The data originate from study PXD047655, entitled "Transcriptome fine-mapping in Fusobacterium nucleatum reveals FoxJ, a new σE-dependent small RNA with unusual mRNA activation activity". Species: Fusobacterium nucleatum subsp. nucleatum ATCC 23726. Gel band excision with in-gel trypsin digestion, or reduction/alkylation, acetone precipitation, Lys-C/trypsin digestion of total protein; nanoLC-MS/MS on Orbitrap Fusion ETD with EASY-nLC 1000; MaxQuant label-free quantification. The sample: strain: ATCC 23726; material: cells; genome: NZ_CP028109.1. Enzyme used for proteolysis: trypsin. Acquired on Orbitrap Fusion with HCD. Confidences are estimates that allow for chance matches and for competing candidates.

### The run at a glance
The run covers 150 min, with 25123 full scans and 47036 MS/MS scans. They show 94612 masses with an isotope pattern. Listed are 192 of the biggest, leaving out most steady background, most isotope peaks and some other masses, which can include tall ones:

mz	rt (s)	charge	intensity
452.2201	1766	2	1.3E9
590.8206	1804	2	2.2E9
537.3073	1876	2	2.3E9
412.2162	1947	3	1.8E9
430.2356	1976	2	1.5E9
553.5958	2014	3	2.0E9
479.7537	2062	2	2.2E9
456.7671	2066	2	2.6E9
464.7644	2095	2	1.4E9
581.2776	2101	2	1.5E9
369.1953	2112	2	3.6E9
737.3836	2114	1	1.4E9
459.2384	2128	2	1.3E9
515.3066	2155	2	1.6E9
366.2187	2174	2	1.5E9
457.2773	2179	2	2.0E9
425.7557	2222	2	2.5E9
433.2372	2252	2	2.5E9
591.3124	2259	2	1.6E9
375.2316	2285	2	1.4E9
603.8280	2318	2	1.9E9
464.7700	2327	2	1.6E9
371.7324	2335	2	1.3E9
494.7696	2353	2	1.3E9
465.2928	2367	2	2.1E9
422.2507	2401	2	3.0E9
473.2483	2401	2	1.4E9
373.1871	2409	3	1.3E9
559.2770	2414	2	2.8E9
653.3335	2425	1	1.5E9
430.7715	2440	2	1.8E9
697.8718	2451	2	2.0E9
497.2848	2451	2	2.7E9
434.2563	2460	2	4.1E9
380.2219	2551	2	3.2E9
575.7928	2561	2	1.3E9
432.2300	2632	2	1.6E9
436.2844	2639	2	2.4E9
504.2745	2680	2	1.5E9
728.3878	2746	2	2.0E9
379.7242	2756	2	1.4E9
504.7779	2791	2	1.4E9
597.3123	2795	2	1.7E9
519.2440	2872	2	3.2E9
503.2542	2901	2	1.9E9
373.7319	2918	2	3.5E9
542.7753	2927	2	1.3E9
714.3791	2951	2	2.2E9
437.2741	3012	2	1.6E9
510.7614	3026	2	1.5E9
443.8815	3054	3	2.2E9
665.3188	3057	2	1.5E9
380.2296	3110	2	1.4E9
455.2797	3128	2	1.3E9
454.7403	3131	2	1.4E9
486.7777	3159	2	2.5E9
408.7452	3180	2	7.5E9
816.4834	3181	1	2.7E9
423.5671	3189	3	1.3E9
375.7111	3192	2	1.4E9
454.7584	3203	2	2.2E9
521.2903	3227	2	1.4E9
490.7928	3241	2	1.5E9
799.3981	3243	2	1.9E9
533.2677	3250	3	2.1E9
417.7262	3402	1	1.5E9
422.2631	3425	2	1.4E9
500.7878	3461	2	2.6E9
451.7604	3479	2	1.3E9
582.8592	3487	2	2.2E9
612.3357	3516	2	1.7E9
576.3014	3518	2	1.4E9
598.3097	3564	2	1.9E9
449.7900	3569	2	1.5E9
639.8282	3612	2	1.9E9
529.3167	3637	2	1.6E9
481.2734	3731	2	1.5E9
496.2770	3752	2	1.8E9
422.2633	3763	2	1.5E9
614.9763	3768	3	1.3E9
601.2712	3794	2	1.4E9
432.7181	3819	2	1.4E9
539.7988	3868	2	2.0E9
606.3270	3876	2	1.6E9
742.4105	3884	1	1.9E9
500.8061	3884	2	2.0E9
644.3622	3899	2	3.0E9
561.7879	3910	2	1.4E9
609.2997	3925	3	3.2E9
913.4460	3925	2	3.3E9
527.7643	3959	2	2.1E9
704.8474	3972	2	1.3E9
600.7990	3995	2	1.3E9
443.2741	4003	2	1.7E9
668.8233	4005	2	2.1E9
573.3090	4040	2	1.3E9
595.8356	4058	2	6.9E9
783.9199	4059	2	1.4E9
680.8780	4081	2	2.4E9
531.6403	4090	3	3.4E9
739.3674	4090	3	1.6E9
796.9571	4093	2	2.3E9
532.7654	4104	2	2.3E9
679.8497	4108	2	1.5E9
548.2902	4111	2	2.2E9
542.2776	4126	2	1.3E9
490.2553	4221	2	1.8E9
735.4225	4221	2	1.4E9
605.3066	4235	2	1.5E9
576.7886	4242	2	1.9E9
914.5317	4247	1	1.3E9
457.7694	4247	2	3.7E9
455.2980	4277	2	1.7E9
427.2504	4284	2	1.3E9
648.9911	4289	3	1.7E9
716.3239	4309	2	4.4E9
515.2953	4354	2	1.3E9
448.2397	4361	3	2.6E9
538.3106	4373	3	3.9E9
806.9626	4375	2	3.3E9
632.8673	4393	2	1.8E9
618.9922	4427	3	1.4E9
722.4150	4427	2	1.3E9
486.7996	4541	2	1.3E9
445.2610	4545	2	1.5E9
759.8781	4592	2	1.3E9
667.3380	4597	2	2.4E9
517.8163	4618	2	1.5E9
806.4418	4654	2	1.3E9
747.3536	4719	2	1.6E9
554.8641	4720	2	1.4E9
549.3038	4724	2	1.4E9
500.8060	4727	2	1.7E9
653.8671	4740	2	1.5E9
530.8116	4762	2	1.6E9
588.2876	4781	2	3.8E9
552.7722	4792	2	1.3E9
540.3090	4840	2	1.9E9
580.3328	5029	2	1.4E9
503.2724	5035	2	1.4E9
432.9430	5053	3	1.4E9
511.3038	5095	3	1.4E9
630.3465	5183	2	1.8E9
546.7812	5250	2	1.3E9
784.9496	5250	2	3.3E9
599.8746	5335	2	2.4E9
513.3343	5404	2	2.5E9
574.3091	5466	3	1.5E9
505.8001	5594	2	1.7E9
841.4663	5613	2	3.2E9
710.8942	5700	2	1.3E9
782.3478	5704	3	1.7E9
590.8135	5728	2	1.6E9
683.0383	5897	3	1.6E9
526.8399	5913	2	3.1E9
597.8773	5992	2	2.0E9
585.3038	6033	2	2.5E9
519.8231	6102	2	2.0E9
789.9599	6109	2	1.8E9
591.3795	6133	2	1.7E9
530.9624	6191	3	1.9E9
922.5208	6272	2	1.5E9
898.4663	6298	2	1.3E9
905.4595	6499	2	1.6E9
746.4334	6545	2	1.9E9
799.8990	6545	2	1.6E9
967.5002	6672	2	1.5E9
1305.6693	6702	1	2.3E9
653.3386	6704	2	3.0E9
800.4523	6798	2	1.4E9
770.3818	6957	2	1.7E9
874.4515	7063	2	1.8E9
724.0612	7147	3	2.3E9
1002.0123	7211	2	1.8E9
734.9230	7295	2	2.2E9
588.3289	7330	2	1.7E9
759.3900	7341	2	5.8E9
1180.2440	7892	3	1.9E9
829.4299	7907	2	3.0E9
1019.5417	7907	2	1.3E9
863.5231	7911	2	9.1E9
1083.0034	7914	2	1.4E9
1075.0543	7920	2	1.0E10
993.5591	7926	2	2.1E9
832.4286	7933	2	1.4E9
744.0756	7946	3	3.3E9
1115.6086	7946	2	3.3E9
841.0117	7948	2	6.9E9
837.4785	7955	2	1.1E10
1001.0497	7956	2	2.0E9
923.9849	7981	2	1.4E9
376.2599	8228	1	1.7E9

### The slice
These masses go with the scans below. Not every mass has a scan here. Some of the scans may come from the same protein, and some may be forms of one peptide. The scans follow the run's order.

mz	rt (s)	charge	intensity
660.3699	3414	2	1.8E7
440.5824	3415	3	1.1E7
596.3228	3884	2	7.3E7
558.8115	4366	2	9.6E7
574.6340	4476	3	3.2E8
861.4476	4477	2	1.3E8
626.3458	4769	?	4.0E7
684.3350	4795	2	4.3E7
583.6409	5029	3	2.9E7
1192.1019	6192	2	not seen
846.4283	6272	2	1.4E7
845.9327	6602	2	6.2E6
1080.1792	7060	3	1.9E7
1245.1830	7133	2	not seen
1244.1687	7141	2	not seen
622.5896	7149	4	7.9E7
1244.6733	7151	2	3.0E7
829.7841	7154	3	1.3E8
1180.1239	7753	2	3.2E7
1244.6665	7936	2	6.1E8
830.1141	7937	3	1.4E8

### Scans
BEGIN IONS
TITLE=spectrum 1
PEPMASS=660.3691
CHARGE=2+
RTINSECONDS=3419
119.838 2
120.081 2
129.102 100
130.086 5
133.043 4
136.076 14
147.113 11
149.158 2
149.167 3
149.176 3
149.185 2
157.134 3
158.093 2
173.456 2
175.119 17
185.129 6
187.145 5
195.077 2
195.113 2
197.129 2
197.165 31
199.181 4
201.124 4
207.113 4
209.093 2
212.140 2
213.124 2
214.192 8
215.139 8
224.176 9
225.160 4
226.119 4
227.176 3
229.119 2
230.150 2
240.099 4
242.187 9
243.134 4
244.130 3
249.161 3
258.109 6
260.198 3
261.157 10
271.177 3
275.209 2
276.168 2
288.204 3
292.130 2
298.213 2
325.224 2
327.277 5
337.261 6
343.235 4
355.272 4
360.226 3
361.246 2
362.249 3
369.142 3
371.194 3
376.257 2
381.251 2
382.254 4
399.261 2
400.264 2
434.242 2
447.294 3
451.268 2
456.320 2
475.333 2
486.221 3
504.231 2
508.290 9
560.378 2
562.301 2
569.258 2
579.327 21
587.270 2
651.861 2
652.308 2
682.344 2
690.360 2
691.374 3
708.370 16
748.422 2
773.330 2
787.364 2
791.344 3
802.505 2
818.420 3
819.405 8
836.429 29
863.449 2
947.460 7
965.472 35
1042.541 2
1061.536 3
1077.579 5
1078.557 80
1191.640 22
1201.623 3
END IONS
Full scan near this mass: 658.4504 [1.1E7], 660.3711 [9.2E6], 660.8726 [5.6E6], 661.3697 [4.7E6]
What each peak is: y1 +R 175.119; y2 +L 288.204; y3 +Y 451.268; y4 +G 508.290; y5 +A 579.327; y6 +E 708.370; y7 +Q 836.429; y8 +E 965.472; y9 +L 1078.557; y10 +I 1191.640; b2 +KI 242.187; b3 +L 355.272; y1-NH3 158.093; y2-NH3 271.177; y3-NH3 434.242; y5-NH3 562.301; y6-H2O 690.360; y7-H2O 818.420; y7-NH3 819.405; y8-H2O 947.460; y9-NH3 1061.536; b2-H2O 224.176; b2-NH3 225.160; b3-H2O 337.261; a2 214.192; a3 327.277; prec-NH3(2+) 651.861; internal-IL-CO 199.181; internal-LE-CO 215.139; internal-IL 227.176; internal-EQ-H2O 240.099; internal-LE 243.134; internal-EQ 258.109; internal-AGY 292.130; internal-LEQ 371.194; Y immonium 136.076
Sequences that fit: {"KILEQEAGYLR": "99%"}
From: ATP synthase epsilon chain (atpC, Q8RGE3)
Further peaks fit a co-eluting peptide: KITIDSSTLVNK, charge 2, m/z 659.88; its peaks: y1 147.113; y2 261.157; b3 343.235; y3 360.226; b4 456.320; y7 748.422; y8 863.449; y10 1077.579

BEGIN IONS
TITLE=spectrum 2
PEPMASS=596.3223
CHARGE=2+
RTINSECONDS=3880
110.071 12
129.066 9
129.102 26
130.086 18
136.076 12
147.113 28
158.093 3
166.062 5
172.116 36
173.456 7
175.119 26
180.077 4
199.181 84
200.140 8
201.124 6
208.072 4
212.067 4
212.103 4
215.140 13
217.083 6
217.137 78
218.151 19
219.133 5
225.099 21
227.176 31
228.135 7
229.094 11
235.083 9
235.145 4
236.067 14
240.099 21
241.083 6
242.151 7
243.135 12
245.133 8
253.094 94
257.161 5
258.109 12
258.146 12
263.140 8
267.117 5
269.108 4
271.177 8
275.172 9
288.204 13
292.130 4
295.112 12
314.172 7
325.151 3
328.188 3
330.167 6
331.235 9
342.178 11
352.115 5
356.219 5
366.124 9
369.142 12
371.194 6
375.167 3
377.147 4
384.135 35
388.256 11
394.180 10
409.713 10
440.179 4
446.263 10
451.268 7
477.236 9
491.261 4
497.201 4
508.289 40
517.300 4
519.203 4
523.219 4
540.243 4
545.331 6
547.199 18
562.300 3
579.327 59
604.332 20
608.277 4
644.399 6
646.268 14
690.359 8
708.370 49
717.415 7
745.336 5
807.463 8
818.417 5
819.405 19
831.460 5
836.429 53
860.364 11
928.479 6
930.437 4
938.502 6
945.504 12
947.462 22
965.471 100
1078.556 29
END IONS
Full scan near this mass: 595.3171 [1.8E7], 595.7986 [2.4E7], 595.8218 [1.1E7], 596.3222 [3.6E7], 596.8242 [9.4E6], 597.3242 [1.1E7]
Compared with scan 1, this peptide measures about 128.09 Da lighter. Recurring here: that scan's y2, y3, y4, y5, y6, y7, y8 and y9. Moved by the same mass: that scan's b3 to 227.176 (b2 here).
What each peak is: y1 +R 175.119; y2 +L 288.204; y3 +Y 451.268; y4 +G 508.289; y5 +A 579.327; y6 +E 708.370; y7 +Q 836.429; y8 +E 965.471; y9 +L 1078.556; b2 +IL 227.176; b3 +E 356.219; y1-NH3 158.093; y2-NH3 271.177; y4-NH3 491.261; y5-NH3 562.300; y6-H2O 690.359; y7-H2O 818.417; y7-NH3 819.405; y7-H2O(2+) 409.713; y8-H2O 947.462; a2 199.181; internal-EAG-H2O 240.099; internal-EAG 258.109; internal-AGY 292.130; internal-LEQ 371.194; Y immonium 136.076
Sequences that fit: {"ILEQEAGYLR": "99%"}
From: ATP synthase epsilon chain (atpC, Q8RGE3)
Further peaks fit a co-eluting peptide: DHMYVVDIAK, charge 2, m/z 595.80; its peaks: y1 147.113; y2 218.151; b2 253.094; y3 331.235; b3 384.135; y4 446.263; y5 545.331; b4 547.199; y6 644.399; b5 646.268; b6 745.336; y7 807.463; b7 860.364; y8 938.502

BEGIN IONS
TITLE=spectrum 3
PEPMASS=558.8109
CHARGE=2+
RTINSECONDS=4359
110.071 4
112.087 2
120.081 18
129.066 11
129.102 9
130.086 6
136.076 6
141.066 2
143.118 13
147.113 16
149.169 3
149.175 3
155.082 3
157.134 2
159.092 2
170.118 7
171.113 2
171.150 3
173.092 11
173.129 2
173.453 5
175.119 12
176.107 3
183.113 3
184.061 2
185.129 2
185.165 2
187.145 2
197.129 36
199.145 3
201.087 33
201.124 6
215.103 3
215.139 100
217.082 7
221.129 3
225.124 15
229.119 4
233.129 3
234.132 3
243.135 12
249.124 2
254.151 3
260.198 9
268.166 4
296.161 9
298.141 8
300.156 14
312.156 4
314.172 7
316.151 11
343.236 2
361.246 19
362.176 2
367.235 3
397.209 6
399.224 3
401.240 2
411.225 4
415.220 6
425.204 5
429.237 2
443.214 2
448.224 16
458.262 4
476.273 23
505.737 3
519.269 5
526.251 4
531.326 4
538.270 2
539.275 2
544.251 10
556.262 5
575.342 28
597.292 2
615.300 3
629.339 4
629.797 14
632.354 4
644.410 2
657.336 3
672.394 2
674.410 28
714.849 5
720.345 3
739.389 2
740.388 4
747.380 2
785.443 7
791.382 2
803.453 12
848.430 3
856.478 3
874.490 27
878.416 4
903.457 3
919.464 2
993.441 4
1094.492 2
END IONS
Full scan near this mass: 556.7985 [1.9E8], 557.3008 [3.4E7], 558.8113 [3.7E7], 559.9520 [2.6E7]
What each peak is: y1 +K 147.113; y2 +L 260.198; y3 +T 361.246; y4 +D 476.273; y5 +V 575.342; y6 +V 674.410; y7 +E 803.453; y8 +A 874.490; b2 +EI 243.135; b3 +A 314.172; b4 +E 443.214; y1-H2O 129.102; y1-NH3 130.086; y3-H2O 343.236; y4-H2O 458.262; y7-H2O 785.443; y8-H2O 856.478; y8-NH3(2+) 429.237; b2-H2O 225.124; b3-H2O 296.161; b4-H2O 425.204; a2 215.139; a4 415.220; internal-IA-CO 157.134; internal-VV-CO 171.150; internal-AE-CO 173.092; internal-IA 185.129; internal-VV 199.145; internal-AE 201.087; internal-EV-CO 201.124; internal-VD 215.103; internal-DT 217.082; internal-EV 229.119; internal-VDT-H2O 298.141; internal-AEV 300.156; internal-VDT 316.151; internal-AEVV 399.224
Sequences that fit: {"EIAEVVDTLK": "99%"}
From: DegT/DnrJ/EryC1/StrS aminotransferase family protein (HMPREF0397_1958, D5RFH3)

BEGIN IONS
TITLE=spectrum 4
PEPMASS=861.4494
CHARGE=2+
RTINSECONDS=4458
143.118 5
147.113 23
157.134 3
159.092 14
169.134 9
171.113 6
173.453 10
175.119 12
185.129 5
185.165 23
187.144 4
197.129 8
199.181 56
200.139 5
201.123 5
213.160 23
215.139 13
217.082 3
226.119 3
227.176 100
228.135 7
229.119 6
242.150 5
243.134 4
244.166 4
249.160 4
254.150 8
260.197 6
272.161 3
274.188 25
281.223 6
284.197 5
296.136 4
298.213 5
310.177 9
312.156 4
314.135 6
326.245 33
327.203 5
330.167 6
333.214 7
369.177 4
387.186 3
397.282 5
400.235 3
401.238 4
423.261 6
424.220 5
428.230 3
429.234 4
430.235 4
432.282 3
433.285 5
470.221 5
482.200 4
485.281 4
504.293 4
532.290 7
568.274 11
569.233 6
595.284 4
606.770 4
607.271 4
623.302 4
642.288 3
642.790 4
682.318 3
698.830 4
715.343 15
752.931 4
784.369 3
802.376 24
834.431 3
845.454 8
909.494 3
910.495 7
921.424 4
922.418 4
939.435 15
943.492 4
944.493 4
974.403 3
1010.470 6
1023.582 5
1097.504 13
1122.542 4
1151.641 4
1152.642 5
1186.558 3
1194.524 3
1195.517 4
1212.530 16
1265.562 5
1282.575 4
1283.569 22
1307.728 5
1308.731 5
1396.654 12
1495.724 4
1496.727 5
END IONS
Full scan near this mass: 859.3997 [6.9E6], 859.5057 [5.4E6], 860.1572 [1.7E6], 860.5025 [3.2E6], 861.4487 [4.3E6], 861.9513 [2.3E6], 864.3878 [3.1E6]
What each peak is: y1 +K 147.113; y2 +Y 310.177; y3 +N 424.220; y5 +GS 568.274; y6 +F 715.343; y7 +S 802.376; y8 +H 939.435; y8(2+) 470.221; y9 +A 1010.470; y10 +S 1097.504; y11 +D 1212.530; y11(2+) 606.770; y12 +A 1283.569; y12(2+) 642.288; y13 +L 1396.654; y13(2+) 698.830; y14 +V 1495.724; b2 +IL 227.176; b3 +V 326.245; y7-H2O 784.369; y8-H2O 921.424; y11-H2O 1194.524; y12-H2O 1265.562; a2 199.181; internal-LA-CO 157.134; internal-LA 185.129; internal-LV-CO 185.165; internal-LV 213.160; internal-VLA 284.197; internal-SAH 296.136; internal-LADS 387.186; internal-LVLA 397.282; y11(2+)+i 607.271; y12(2+)+i 642.790; y11-H2O+i 1195.517; y14+i 1496.727
Sequences that fit: {"ILVLADSAHSFGSNYK": "99%"}
From: DegT/DnrJ/EryC1/StrS aminotransferase family protein (HMPREF0397_1958, D5RFH3)

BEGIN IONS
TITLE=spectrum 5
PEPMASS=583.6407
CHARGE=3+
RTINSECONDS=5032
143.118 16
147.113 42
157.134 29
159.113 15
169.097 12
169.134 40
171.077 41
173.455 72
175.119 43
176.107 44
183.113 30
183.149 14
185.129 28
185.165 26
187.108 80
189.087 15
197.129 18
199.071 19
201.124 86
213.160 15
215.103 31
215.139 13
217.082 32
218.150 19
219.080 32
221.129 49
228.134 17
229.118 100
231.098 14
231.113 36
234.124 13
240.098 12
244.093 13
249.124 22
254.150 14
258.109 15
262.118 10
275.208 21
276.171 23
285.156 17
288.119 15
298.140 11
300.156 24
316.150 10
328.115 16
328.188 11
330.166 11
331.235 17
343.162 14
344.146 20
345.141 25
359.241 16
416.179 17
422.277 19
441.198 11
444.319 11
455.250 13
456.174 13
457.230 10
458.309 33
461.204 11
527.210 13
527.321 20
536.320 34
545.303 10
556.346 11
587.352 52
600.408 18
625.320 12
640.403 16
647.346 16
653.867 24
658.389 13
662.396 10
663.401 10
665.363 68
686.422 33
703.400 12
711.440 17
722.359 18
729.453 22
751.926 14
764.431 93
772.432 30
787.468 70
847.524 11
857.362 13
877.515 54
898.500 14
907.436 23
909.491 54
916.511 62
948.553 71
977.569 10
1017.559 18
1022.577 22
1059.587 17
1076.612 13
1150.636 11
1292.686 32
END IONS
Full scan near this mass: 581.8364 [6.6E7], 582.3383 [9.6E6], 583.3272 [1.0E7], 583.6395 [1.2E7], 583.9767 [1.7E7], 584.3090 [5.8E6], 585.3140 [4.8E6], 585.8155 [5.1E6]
What each peak is: y1 +K 147.113; y2 +K 275.208; y3 +F 422.277; y4 +N 536.320; y5 +E 665.363; y6 +V 764.431; y7 +L 877.515; y8 +A 948.553; y9 +Q 1076.612; y11 +SE 1292.686; b2 +ID 229.118; b3 +V 328.188; b4 +E 457.230; y5-H2O 647.346; y9-NH3 1059.587; a2 201.124; internal-VES-H2O 298.140; internal-VES 316.150; internal-VEN 343.162; internal-DVE 344.146; internal-SEQ 345.141; internal-SEQA 416.179
Sequences that fit: {"IDVESEQALVENFKK": "99%"}
From: a variant or close relative of ATP synthase epsilon chain (atpC, Q8RGE3)

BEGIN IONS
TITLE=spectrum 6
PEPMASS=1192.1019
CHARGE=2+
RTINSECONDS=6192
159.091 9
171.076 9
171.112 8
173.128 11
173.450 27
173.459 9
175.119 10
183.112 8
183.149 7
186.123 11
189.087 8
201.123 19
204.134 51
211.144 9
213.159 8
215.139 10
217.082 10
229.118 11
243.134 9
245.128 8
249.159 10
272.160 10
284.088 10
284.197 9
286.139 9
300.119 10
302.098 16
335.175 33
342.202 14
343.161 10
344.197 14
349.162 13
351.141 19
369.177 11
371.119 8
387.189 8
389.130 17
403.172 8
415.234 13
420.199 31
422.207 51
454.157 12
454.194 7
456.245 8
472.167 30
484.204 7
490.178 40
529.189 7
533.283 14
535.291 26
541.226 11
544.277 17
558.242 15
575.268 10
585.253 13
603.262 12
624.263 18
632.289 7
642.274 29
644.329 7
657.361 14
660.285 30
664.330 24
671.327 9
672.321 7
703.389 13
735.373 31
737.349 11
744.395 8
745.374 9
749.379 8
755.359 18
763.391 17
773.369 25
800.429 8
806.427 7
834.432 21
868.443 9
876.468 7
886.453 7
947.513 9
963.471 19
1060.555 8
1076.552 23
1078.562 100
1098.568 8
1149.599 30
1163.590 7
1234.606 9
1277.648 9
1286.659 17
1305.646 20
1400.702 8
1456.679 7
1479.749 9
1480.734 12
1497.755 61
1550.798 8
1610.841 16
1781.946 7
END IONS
What each peak is: y2 +GK 204.134; y3 +M 335.175; y4 +S 422.207; y5 +L 535.291; y6 +E 664.330; y7 +A 735.373; y8 +V 834.432; y10 +PF 1078.562; y11 +A 1149.599; y12 +H 1286.659; y13 +N 1400.702; y14 +P 1497.755; y14(2+) 749.379; y15 +L 1610.841; y18(2+) +IGI 947.513; b2 +TS 189.087; b5 +EGD 490.178; b6 +I 603.262; b7 +G 660.285; b8 +I 773.369; b9 +L 886.453; b12 +PNH 1234.606; b13 +A 1305.646; y2-H2O 186.123; y10-H2O 1060.555; y14-H2O 1479.749; y14-NH3 1480.734; b2-H2O 171.076; b3-H2O 300.119; b5-H2O 472.167; b6-H2O 585.253; b7-H2O 642.274; b8-H2O 755.359; b9-H2O 868.443; a6 575.268; a7 632.289; a8 745.374; a13 1277.648; internal-IG 171.112; internal-LS-CO 173.128; internal-LS-H2O 183.112; internal-LP-CO 183.149; internal-LS 201.123; internal-LP 211.144; internal-EL-CO 215.139; internal-SE 217.082; internal-DI 229.118; internal-EL 243.134; internal-PF 245.128; internal-EGD-H2O 284.088; internal-IGI 284.197; internal-GDI 286.139; internal-EGD 302.098; internal-GDIG 343.161; internal-PFV 344.197; internal-PNH 349.162; internal-SEGD 389.130; internal-APFV 415.234; internal-PNHA 420.199; internal-PFVAE 544.277; internal-PFVAEL 657.361
Sequences that fit: {"TSEGDIGILPNHAPFVAELSMGK": "99%"}
From: ATP synthase epsilon chain (atpC, Q8RGE3)

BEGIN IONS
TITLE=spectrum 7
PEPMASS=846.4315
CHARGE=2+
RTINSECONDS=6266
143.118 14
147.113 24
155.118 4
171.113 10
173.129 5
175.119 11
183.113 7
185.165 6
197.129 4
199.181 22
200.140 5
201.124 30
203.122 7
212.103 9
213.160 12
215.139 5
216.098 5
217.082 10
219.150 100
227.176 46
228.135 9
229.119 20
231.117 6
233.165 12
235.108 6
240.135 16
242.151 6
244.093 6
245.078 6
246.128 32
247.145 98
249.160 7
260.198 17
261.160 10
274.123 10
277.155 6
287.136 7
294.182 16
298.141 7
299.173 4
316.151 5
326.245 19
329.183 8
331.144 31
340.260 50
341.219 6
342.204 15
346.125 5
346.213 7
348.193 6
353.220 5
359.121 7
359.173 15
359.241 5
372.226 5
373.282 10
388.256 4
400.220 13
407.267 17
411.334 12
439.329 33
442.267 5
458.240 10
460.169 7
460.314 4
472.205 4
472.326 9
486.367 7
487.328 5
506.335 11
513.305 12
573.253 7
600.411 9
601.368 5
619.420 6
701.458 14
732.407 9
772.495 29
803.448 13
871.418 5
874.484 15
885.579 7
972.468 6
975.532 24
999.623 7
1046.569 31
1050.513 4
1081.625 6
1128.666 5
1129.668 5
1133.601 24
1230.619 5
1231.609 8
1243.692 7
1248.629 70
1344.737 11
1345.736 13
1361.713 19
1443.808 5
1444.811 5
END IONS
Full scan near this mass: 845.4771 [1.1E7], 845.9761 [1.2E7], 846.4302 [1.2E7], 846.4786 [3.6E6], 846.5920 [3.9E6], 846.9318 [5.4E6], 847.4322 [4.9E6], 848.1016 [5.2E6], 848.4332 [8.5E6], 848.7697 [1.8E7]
What each peak is: y1 +R 175.119; y3 +AL 359.241; y4 +L 472.326; y5 +E 601.368; y6 +M 732.407; y7 +A 803.448; y8 +A 874.484; y9 +T 975.532; y10 +A 1046.569; y11 +S 1133.601; y12 +N[+0.9840] 1248.629; y13 +L 1361.713; b2 +AV 171.113; b3 +C[+57.0215] 331.144; y12-H2O 1230.619; y12-NH3 1231.609; a2 143.118; internal-AAM 274.123; internal-LN[+0.9840]S-H2O 298.141; internal-LN[+0.9840]S 316.151
Sequences that fit: {"AVC[+57.0215]LN[+0.9840]SATAAMELALR": "99%"}
From: DegT/DnrJ/EryC1/StrS aminotransferase family protein (HMPREF0397_1958, D5RFH3)

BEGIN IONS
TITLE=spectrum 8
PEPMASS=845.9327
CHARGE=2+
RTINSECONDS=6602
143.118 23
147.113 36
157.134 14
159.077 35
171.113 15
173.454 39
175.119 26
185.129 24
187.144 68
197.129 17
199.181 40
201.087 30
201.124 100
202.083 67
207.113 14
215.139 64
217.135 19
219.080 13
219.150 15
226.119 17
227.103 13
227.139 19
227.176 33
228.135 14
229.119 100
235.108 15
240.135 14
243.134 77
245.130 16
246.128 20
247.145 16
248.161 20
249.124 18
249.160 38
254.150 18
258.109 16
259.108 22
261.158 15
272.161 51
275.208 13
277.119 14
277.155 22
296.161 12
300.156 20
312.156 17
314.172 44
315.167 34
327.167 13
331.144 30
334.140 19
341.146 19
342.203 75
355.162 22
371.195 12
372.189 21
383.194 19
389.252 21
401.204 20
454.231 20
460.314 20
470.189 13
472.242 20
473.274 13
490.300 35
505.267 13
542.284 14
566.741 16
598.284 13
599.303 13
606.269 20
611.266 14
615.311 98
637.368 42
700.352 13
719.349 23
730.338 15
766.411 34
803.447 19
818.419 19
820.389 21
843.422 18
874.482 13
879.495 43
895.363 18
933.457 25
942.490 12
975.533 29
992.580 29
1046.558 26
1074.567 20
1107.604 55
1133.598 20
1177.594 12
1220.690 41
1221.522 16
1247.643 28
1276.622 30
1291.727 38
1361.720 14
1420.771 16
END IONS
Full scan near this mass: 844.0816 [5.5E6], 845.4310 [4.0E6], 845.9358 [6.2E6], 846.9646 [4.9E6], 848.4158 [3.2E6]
Against scan 7, the neutral mass is about 1.00 Da lighter. The peaks in common include scan 7's b2, b3, y1, y7, y8, y9, y10 and y11. Moved by the same mass: that scan's y12 to 1247.643.
What each peak is: y1 +R 175.119; y7 803.447; y8 +A 874.482; y9 +T 975.533; y10 +A 1046.558; y11 +S 1133.598; y12 +N 1247.643; b2 +AV 171.113; b3 +C[+57.0215] 331.144; a2 143.118
Sequences that fit: {"AVC[+57.0215]LNSATAAMELALR": "90%"}
From: DegT/DnrJ/EryC1/StrS aminotransferase family protein (HMPREF0397_1958, D5RFH3)
Further peaks fit a co-eluting peptide: MSNDFKGDPASAMLEVLDPEQNK, charge 3, m/z 846.06; its peaks: y1 147.113; b2 219.080; y2 261.158; y5 615.311; y6 730.338; y7 843.422; b8 895.363; y8 942.490; b12 1221.522

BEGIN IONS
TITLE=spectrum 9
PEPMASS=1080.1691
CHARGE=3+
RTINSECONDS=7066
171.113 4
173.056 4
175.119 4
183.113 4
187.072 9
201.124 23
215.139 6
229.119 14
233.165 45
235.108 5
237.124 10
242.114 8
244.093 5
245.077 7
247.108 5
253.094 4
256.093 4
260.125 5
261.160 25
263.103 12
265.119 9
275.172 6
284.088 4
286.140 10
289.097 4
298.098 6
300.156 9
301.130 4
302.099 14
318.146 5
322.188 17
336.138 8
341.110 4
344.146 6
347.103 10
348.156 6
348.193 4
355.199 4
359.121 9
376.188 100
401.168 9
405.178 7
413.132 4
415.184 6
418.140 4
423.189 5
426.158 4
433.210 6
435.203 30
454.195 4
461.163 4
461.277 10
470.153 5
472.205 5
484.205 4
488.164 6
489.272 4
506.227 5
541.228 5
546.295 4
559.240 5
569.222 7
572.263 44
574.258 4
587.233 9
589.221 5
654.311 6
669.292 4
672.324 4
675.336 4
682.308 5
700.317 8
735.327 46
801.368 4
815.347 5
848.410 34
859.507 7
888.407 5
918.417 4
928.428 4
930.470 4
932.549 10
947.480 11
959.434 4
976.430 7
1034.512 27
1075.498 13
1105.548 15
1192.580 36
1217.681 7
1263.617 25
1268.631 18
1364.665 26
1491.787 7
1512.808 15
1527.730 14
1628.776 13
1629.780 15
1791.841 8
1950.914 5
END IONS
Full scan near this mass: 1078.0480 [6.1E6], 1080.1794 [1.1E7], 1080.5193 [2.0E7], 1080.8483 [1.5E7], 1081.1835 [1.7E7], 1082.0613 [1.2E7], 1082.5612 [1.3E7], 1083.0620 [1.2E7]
What each peak is: y3 +GAK 275.172; y4 +C[+57.0215] 435.203; y5 +H 572.263; y6 +Y 735.327; y7 +I 848.410; y8 +V 947.480; y9 +S 1034.512; y10 +A 1105.548; y11 +S 1192.580; y12 +A 1263.617; y13 +T 1364.665; y14 +Y 1527.730; y15 +T 1628.776; y16 +Y 1791.841; b2 +LF 261.160; b3 +D 376.188; b4 +I 489.272; b5 +G 546.295; b6 +E 675.336; b9 +GDE 976.430; b10 +V 1075.498; y2-NH3 201.124; a2 233.165; a3 348.193; a4 461.277; internal-IG 171.113; internal-GD 173.056; internal-GE 187.072; internal-IT 215.139; internal-DI 229.119; internal-AY 235.108; internal-YT-CO 237.124; internal-TSA-H2O 242.114; internal-GEG 244.093; internal-DE 245.077; internal-YT-H2O 247.108; internal-TSA 260.125; internal-FD 263.103; internal-YT 265.119; internal-EGD-H2O 284.088; internal-DIG 286.140; internal-C[+57.0215]GA 289.097; internal-HC[+57.0215] 298.098; internal-IGE 300.156; internal-YH 301.130; internal-EGD 302.099; internal-DEV 344.146; internal-GEGD 359.121; internal-GDEV 401.168; internal-DIGE 415.184; internal-TSAY 423.189; internal-HC[+57.0215]GA 426.158; internal-FDIG 433.210; internal-YHC[+57.0215] 461.163; y15+i 1629.780
Sequences that fit: {"LFDIGEGDEVITSAYTYTASASVIYHC[+57.0215]GAK": "90%"}
From: DegT/DnrJ/EryC1/StrS aminotransferase family protein (HMPREF0397_1958, D5RFH3)

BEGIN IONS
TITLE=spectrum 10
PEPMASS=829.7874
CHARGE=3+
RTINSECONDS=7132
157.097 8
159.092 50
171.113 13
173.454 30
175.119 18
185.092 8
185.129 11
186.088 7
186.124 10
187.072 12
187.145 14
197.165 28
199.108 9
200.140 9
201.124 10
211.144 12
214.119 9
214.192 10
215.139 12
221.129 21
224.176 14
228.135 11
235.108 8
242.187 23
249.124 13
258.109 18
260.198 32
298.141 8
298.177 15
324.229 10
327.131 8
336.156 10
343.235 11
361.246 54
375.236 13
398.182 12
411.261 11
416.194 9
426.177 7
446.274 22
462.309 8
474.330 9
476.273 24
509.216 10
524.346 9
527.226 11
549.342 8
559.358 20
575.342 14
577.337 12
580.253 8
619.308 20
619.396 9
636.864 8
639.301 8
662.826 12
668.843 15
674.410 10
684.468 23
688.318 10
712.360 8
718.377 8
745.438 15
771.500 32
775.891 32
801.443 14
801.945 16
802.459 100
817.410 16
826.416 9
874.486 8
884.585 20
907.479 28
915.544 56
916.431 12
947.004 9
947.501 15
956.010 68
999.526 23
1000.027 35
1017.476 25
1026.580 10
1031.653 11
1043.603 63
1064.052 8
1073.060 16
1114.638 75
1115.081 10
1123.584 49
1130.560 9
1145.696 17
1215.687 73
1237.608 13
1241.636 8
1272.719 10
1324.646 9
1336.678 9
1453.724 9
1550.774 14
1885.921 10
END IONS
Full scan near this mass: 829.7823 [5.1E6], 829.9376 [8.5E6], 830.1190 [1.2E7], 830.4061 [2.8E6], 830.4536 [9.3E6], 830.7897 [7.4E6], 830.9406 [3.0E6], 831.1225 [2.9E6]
Against scan 3, the neutral mass is about 1370.73 Da heavier. Recurring here: that scan's y2, y3, y4, y5, y6 and y8.
What each peak is: y2 +LK 260.198; y3 +T 361.246; y4 +D 476.273; y5 +V 575.342; y6 +V 674.410; y8 +AE 874.486; y11 +REI 1272.719; y11(2+) 636.864; y14(2+) +ITD 801.443; y17(2+) +PPD 956.010; y18(2+) +S 999.526; y19(2+) +F 1073.060; y20(2+) +T 1123.584; b2 +KI 242.187; b3 +T 343.235; b5 +FS 577.337; b16(2+) 907.479; b19(2+) +VVD 1064.052; y17-H2O(2+) 947.004; y17-NH3(2+) 947.501; y20-NH3(2+) 1115.081; b2-H2O 224.176; a2 214.192; a5 549.342; internal-TFS 336.156; internal-PPDITD 639.301; y14(2+)+i 801.945; y18(2+)+i 1000.027
Sequences that fit: {"KITFSPPDITDREIAEVVDTLK": "98%"}
From: DegT/DnrJ/EryC1/StrS aminotransferase family protein (HMPREF0397_1958, D5RFH3)

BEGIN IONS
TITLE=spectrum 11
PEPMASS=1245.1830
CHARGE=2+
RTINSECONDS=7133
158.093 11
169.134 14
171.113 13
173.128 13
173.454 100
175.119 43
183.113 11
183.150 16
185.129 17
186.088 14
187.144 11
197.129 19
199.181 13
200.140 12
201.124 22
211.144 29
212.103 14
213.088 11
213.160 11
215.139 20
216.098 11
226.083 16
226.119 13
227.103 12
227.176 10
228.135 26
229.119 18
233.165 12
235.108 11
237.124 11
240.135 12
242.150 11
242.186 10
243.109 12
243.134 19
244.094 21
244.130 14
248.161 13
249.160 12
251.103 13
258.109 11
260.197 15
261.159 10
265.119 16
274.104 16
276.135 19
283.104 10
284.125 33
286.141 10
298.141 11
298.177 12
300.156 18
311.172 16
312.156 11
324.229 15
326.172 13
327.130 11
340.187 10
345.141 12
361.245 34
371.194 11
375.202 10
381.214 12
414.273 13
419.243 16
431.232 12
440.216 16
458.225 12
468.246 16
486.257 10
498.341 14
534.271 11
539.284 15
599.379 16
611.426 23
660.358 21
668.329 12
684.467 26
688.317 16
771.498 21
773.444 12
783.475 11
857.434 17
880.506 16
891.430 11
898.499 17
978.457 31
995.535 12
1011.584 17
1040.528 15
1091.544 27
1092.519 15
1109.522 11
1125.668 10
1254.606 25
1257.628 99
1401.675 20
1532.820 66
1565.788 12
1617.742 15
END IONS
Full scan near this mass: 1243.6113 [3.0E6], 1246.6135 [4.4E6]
What each peak is: y2 +TK 248.161; y3 +L 361.245; y6 +PLI 684.467; y7 +S 771.498; b2 +LS 201.124; b6 688.317; b2-H2O 183.113; b3-H2O 298.141; a2 173.128
Sequences that fit: {"LSDKEDLDTINVNFISPLILTK via the M+1 peak": "75%", "another sequence or form": "25%"}
From: Oxidoreductase, short chain dehydrogenase/reductase family protein (HMPREF0397_1018, D5RCT3), if the peptide is right

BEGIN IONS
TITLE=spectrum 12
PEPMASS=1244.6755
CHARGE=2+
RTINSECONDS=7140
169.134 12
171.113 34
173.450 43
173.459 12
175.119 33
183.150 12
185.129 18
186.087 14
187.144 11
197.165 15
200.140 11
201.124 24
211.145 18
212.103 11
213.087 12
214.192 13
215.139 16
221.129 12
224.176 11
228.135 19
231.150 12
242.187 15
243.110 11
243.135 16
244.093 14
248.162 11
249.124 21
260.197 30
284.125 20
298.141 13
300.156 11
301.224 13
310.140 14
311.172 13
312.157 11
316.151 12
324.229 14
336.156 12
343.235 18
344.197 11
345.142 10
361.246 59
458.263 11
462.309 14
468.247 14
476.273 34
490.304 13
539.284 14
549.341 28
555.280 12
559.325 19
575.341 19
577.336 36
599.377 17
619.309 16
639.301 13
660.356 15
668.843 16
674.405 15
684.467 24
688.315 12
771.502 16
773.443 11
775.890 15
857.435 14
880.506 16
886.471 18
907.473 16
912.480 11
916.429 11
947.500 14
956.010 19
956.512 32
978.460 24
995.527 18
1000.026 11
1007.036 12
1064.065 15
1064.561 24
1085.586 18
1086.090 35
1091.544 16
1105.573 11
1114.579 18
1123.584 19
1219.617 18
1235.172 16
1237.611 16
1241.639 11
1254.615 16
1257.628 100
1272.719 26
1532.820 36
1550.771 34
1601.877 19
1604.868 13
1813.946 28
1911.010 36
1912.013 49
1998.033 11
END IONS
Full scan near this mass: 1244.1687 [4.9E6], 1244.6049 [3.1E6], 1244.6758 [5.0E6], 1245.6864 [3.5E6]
What each peak is: y2 +LK 260.197; y3 +T 361.246; y4 +D 476.273; y5 +V 575.341; y6 +V 674.405; y11 1272.719; y14 +ITD 1601.877; y17 +PPD 1911.010; y17(2+) 956.010; y18 +S 1998.033; y20(2+) +TF 1123.584; b2 +KI 242.187; b3 +T 343.235; b4 +F 490.304; b5 +S 577.336; b8 +PPD 886.471; b16 1813.946; b16(2+) 907.473; b20(2+) 1114.579; y4-H2O 458.263; y17-NH3(2+) 947.500; b2-H2O 224.176; b5-H2O 559.325; b20-H2O(2+) 1105.573; a2 214.192; a4 462.309; a5 549.341; prec-H2O(2+) 1235.172; internal-VDT-H2O 298.141; internal-AEV 300.156; internal-PPD 310.140; internal-VDT 316.151; internal-TFS 336.156; internal-PPDITD 639.301; y17(2+)+i 956.512; y17+i 1912.013
Sequences that fit: {"KITFSPPDITDREIAEVVDTLK via the M+1 peak": "90%"}
From: DegT/DnrJ/EryC1/StrS aminotransferase family protein (HMPREF0397_1958, D5RFH3)

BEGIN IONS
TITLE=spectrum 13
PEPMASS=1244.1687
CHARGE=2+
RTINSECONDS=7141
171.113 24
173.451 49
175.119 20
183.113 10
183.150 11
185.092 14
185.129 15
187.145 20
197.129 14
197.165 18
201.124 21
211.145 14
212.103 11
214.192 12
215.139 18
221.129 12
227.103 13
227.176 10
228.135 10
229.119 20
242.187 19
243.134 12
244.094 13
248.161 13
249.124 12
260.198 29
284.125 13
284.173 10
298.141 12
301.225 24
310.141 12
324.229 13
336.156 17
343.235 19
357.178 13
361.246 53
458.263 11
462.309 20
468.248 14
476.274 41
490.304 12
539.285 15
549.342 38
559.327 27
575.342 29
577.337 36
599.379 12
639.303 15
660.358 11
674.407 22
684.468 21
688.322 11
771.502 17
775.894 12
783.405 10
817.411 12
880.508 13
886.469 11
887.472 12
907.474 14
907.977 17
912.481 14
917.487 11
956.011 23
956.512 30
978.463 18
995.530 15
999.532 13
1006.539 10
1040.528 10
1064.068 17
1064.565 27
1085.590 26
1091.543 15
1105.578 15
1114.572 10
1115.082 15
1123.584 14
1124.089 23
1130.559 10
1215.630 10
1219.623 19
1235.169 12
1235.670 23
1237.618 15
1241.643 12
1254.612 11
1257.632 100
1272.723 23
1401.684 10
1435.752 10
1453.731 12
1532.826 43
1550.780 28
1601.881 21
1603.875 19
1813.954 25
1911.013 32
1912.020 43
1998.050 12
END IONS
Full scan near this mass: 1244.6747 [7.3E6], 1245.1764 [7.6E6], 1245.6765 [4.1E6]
The same neutral mass as scan 10, in a different charge state and at about the same time. The peaks in common include that scan's y2, y3, y4, y5, y6, y11, y17(2+) and y20(2+).
What each peak is: y2 +LK 260.198; y3 +T 361.246; y4 +D 476.274; y5 +V 575.342; y6 +V 674.407; y11 1272.723; y14 +ITD 1601.881; y17 +PPD 1911.013; y17(2+) 956.011; y18 +S 1998.050; y20(2+) +TF 1123.584; b2 +KI 242.187; b3 +T 343.235; b4 +F 490.304; b5 +S 577.337; b8 +PPD 886.469; b11 +ITD 1215.630; b16 1813.954; b16(2+) 907.474; b18(2+) +VV 1006.539; b20(2+) +DT 1114.572; y4-H2O 458.263; y20-NH3(2+) 1115.082; b5-H2O 559.327; b20-H2O(2+) 1105.578; a2 214.192; a4 462.309; a5 549.342; prec-H2O(2+) 1235.169; prec-NH3(2+) 1235.670; internal-PPD 310.141; internal-TFS 336.156; internal-PPDITD 639.303; b8+i 887.472; b16(2+)+i 907.977; y17(2+)+i 956.512; y20(2+)+i 1124.089; y17+i 1912.020
Sequences that fit: {"KITFSPPDITDREIAEVVDTLK": "99%"}
From: DegT/DnrJ/EryC1/StrS aminotransferase family protein (HMPREF0397_1958, D5RFH3)

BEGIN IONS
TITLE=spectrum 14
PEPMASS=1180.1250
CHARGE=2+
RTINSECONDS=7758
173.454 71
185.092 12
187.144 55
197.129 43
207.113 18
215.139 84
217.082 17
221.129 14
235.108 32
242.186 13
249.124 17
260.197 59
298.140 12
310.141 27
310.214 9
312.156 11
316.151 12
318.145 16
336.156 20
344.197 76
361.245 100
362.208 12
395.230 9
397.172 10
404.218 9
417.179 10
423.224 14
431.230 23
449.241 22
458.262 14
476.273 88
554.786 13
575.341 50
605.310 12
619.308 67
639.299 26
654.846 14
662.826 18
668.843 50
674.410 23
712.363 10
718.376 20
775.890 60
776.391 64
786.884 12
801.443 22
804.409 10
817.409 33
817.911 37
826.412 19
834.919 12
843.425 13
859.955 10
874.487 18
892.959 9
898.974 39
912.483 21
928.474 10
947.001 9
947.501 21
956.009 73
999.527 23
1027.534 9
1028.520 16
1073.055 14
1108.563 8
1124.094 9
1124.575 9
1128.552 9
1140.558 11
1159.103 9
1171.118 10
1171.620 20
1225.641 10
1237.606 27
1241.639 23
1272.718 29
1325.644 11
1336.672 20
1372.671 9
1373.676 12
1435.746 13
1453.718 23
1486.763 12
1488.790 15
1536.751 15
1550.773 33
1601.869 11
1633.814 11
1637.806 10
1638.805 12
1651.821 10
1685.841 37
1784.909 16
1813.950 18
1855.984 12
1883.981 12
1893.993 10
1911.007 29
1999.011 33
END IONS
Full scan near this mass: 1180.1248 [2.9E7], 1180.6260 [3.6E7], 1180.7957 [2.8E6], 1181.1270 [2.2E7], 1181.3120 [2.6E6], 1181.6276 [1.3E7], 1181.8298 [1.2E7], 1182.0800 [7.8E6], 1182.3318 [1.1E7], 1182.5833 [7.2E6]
Against scan 13, this peptide measures about 128.09 Da lighter. Shared peaks include scan 13's y3, y4, y5, y6, y11, y14, y17 and y17(2+). Shifted by that mass, divided by the ion's charge: that scan's b4 to 362.208 (b3 here), b5 to 449.241 (b4 here), b16 to 1685.841 (b15 here), b16(2+) to 843.425 (b15(2+) here).
What each peak is: y2 +LK 260.197; y3 +T 361.245; y4 +D 476.273; y5 +V 575.341; y6 +V 674.410; y8 +AE 874.487; y11 +REI 1272.718; y13 +TD 1488.790; y14 +I 1601.869; y14(2+) 801.443; y16 +PD 1813.950; y17 +P 1911.007; y17(2+) 956.009; y18(2+) +S 999.527; y19(2+) +F 1073.055; b2 +IT 215.139; b3 +F 362.208; b4 +S 449.241; b12 1372.671; b15 +IAE 1685.841; b15(2+) 843.425; b16 +V 1784.909; b16(2+) 892.959; b17 +V 1883.981; b18 +D 1999.011; y2-H2O 242.186; y4-H2O 458.262; y16-NH3(2+) 898.974; y17-NH3 1893.993; y17-H2O(2+) 947.001; y17-NH3(2+) 947.501; b2-H2O 197.129; b3-H2O 344.197; b4-H2O 431.230; b15-NH3(2+) 834.919; a2 187.144; a17 1855.984; prec-H2O(2+) 1171.118; prec-NH3(2+) 1171.620; internal-SP 185.092; internal-FS-CO 207.113; internal-TD 217.082; internal-TF-CO 221.129; internal-FS 235.108; internal-TF 249.124; internal-VDT-H2O 298.140; internal-PPD 310.141; internal-VDT 316.151; internal-TFS-H2O 318.145; internal-TFS 336.156; internal-SPPD 397.172; internal-PPDI 423.224; internal-PPDITD 639.299; b12+i 1373.676
Sequences that fit: {"ITFSPPDITDREIAEVVDTLK": "99%"}
From: DegT/DnrJ/EryC1/StrS aminotransferase family protein (HMPREF0397_1958, D5RFH3)

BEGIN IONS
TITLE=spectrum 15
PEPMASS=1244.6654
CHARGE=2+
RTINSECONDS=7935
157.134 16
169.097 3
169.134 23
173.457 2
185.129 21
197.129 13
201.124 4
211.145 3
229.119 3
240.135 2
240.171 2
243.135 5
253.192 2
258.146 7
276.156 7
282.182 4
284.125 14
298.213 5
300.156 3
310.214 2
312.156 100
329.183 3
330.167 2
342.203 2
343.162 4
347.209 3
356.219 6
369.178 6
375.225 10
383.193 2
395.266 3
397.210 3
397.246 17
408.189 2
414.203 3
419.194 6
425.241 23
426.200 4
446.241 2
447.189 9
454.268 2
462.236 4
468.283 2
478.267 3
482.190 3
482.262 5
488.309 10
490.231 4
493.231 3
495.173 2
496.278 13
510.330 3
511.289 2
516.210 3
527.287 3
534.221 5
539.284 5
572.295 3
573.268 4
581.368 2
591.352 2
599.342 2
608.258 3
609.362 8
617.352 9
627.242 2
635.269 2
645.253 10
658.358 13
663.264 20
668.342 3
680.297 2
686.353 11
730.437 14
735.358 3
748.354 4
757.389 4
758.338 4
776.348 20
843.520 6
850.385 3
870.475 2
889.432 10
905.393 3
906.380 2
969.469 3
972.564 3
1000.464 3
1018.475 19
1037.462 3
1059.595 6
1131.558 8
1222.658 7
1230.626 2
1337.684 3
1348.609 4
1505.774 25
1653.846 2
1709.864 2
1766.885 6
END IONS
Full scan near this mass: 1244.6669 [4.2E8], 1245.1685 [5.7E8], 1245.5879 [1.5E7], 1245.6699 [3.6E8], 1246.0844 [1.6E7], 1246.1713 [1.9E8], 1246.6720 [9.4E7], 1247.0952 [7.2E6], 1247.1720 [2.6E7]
What each peak is: y2 +EK 276.156; y3 +V 375.225; y4 +I 488.309; y5 +E 617.352; y6 +L 730.437; y7 +I 843.520; y8 +E 972.564; y9 +S 1059.595; y10 +Y 1222.658; y11 +D 1337.684; y13 +PA 1505.774; y15 +GF 1709.864; y16 +G 1766.885; b2 +AI 185.129; b3 +I 298.213; b4 +P 395.266; b6 +VD 609.362; y2-H2O 258.146; y5-H2O 599.342; b6-H2O 591.352; a2 157.134; a6 581.368; internal-PAD 284.125; internal-IPV 310.214; internal-PVD 312.156; internal-SEI 330.167; internal-EIV 342.203; internal-DIGG 343.162; internal-EIL 356.219; internal-IPVD 425.241; internal-PADY 447.189; internal-PVDIG 482.262; internal-YSEI 493.231; internal-DYSE 495.173; internal-PADYS 534.221; internal-PVDIGG 539.284; internal-PADYSE 663.264
Sequences that fit: {"AIIPVDIGGFPADYSEILEIVEK": "99%"}
From: DegT/DnrJ/EryC1/StrS aminotransferase family protein (HMPREF0397_1958, D5RFH3)

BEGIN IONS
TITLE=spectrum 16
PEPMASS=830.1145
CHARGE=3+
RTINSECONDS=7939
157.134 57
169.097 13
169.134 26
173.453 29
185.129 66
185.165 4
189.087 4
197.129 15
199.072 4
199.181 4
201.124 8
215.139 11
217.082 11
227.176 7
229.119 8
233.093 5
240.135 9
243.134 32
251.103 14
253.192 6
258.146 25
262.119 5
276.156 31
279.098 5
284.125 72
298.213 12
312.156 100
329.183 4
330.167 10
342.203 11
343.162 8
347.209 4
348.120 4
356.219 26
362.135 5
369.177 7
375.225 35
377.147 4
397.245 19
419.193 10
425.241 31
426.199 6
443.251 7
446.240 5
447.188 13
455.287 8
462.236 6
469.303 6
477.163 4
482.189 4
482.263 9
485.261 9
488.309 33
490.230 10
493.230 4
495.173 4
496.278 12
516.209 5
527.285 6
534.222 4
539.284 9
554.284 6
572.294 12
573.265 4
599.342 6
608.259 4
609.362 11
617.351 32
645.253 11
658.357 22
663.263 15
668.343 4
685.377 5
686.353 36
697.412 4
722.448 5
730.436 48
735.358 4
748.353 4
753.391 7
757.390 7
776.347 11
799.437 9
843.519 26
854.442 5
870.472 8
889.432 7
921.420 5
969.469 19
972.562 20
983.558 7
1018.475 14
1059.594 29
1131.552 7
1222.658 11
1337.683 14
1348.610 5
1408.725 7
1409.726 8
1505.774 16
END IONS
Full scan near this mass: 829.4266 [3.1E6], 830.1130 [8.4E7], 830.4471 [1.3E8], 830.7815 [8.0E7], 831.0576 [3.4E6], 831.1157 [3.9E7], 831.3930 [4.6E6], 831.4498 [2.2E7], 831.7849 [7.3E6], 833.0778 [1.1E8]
The same neutral mass as scan 15, at another charge and at about the same time. Shared peaks include scan 15's y5, y6, y7, y8, y9, y10, y11 and y13.
What each peak is: y2 +EK 276.156; y3 +V 375.225; y4 +I 488.309; y5 +E 617.351; y6 +L 730.436; y7 +I 843.519; y8 +E 972.562; y9 +S 1059.594; y10 +Y 1222.658; y11 +D 1337.683; y12 +A 1408.725; y13 +P 1505.774; y13(2+) 753.391; b2 +AI 185.129; b3 +I 298.213; b6 +PVD 609.362; b7 +I 722.448; b10 +GGF 983.558; y2-H2O 258.146; y5-H2O 599.342; a2 157.134; internal-GGF 262.119; internal-PAD 284.125; internal-PVD 312.156; internal-SEI 330.167; internal-EIV 342.203; internal-DIGG 343.162; internal-EIL 356.219; internal-IPVD 425.241; internal-SEIL 443.251; internal-PADY 447.188; internal-LEIV 455.287; internal-ILEI 469.303; internal-PVDIG 482.263; internal-EILE 485.261; internal-YSEI 493.230; internal-DYSE 495.173; internal-PADYS 534.222; internal-PVDIGG 539.284; internal-PADYSE 663.263; y12+i 1409.726
Sequences that fit: {"AIIPVDIGGFPADYSEILEIVEK": "99%"}
From: DegT/DnrJ/EryC1/StrS aminotransferase family protein (HMPREF0397_1958, D5RFH3)

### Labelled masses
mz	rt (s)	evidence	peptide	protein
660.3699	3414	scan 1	KILEQEAGYLR	atpC
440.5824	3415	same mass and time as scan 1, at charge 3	KILEQEAGYLR	atpC
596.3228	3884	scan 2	ILEQEAGYLR	atpC
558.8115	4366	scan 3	EIAEVVDTLK	DegT/DnrJ/EryC1/StrS aminotransferase family protein (D5RFH3)
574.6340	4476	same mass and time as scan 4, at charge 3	ILVLADSAHSFGSNYK	DegT/DnrJ/EryC1/StrS aminotransferase family protein (D5RFH3)
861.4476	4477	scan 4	ILVLADSAHSFGSNYK	DegT/DnrJ/EryC1/StrS aminotransferase family protein (D5RFH3)
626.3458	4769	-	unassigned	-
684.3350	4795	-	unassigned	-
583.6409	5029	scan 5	IDVESEQALVENFKK	a variant or close relative of atpC
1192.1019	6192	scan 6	TSEGDIGILPNHAPFVAELSMGK	atpC
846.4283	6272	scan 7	AVC[+57.0215]LN[+0.9840]SATAAMELALR	DegT/DnrJ/EryC1/StrS aminotransferase family protein (D5RFH3)
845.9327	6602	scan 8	AVC[+57.0215]LNSATAAMELALR	DegT/DnrJ/EryC1/StrS aminotransferase family protein (D5RFH3)
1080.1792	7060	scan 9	LFDIGEGDEVITSAYTYTASASVIYHC[+57.0215]GAK	DegT/DnrJ/EryC1/StrS aminotransferase family protein (D5RFH3)
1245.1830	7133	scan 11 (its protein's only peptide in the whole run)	LSDKEDLDTINVNFISPLILTK via the M+1 peak (uncertain)	Oxidoreductase, short chain dehydrogenase/reductase family protein (D5RCT3), if the peptide is right (rests on one peptide)
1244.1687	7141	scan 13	KITFSPPDITDREIAEVVDTLK	DegT/DnrJ/EryC1/StrS aminotransferase family protein (D5RFH3)
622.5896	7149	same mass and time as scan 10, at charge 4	KITFSPPDITDREIAEVVDTLK	DegT/DnrJ/EryC1/StrS aminotransferase family protein (D5RFH3)
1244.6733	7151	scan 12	KITFSPPDITDREIAEVVDTLK via the M+1 peak	DegT/DnrJ/EryC1/StrS aminotransferase family protein (D5RFH3)
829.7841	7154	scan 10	KITFSPPDITDREIAEVVDTLK	DegT/DnrJ/EryC1/StrS aminotransferase family protein (D5RFH3)
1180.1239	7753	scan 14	ITFSPPDITDREIAEVVDTLK	DegT/DnrJ/EryC1/StrS aminotransferase family protein (D5RFH3)
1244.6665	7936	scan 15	AIIPVDIGGFPADYSEILEIVEK	DegT/DnrJ/EryC1/StrS aminotransferase family protein (D5RFH3)
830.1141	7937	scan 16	AIIPVDIGGFPADYSEILEIVEK	DegT/DnrJ/EryC1/StrS aminotransferase family protein (D5RFH3)

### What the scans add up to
- Scans 1, 2, 5 and 6: 4 peptides of ATP synthase epsilon chain (atpC, Q8RGE3) or of its close relatives.
- Scans 3, 4, 7, 8, 9, 10, 12, 13, 14, 15 and 16: 7 peptides of DegT/DnrJ/EryC1/StrS aminotransferase family protein (HMPREF0397_1958, D5RFH3). These scans cover residues 11-32, 58-103, 131-153 and 172-187 of its 409 residues.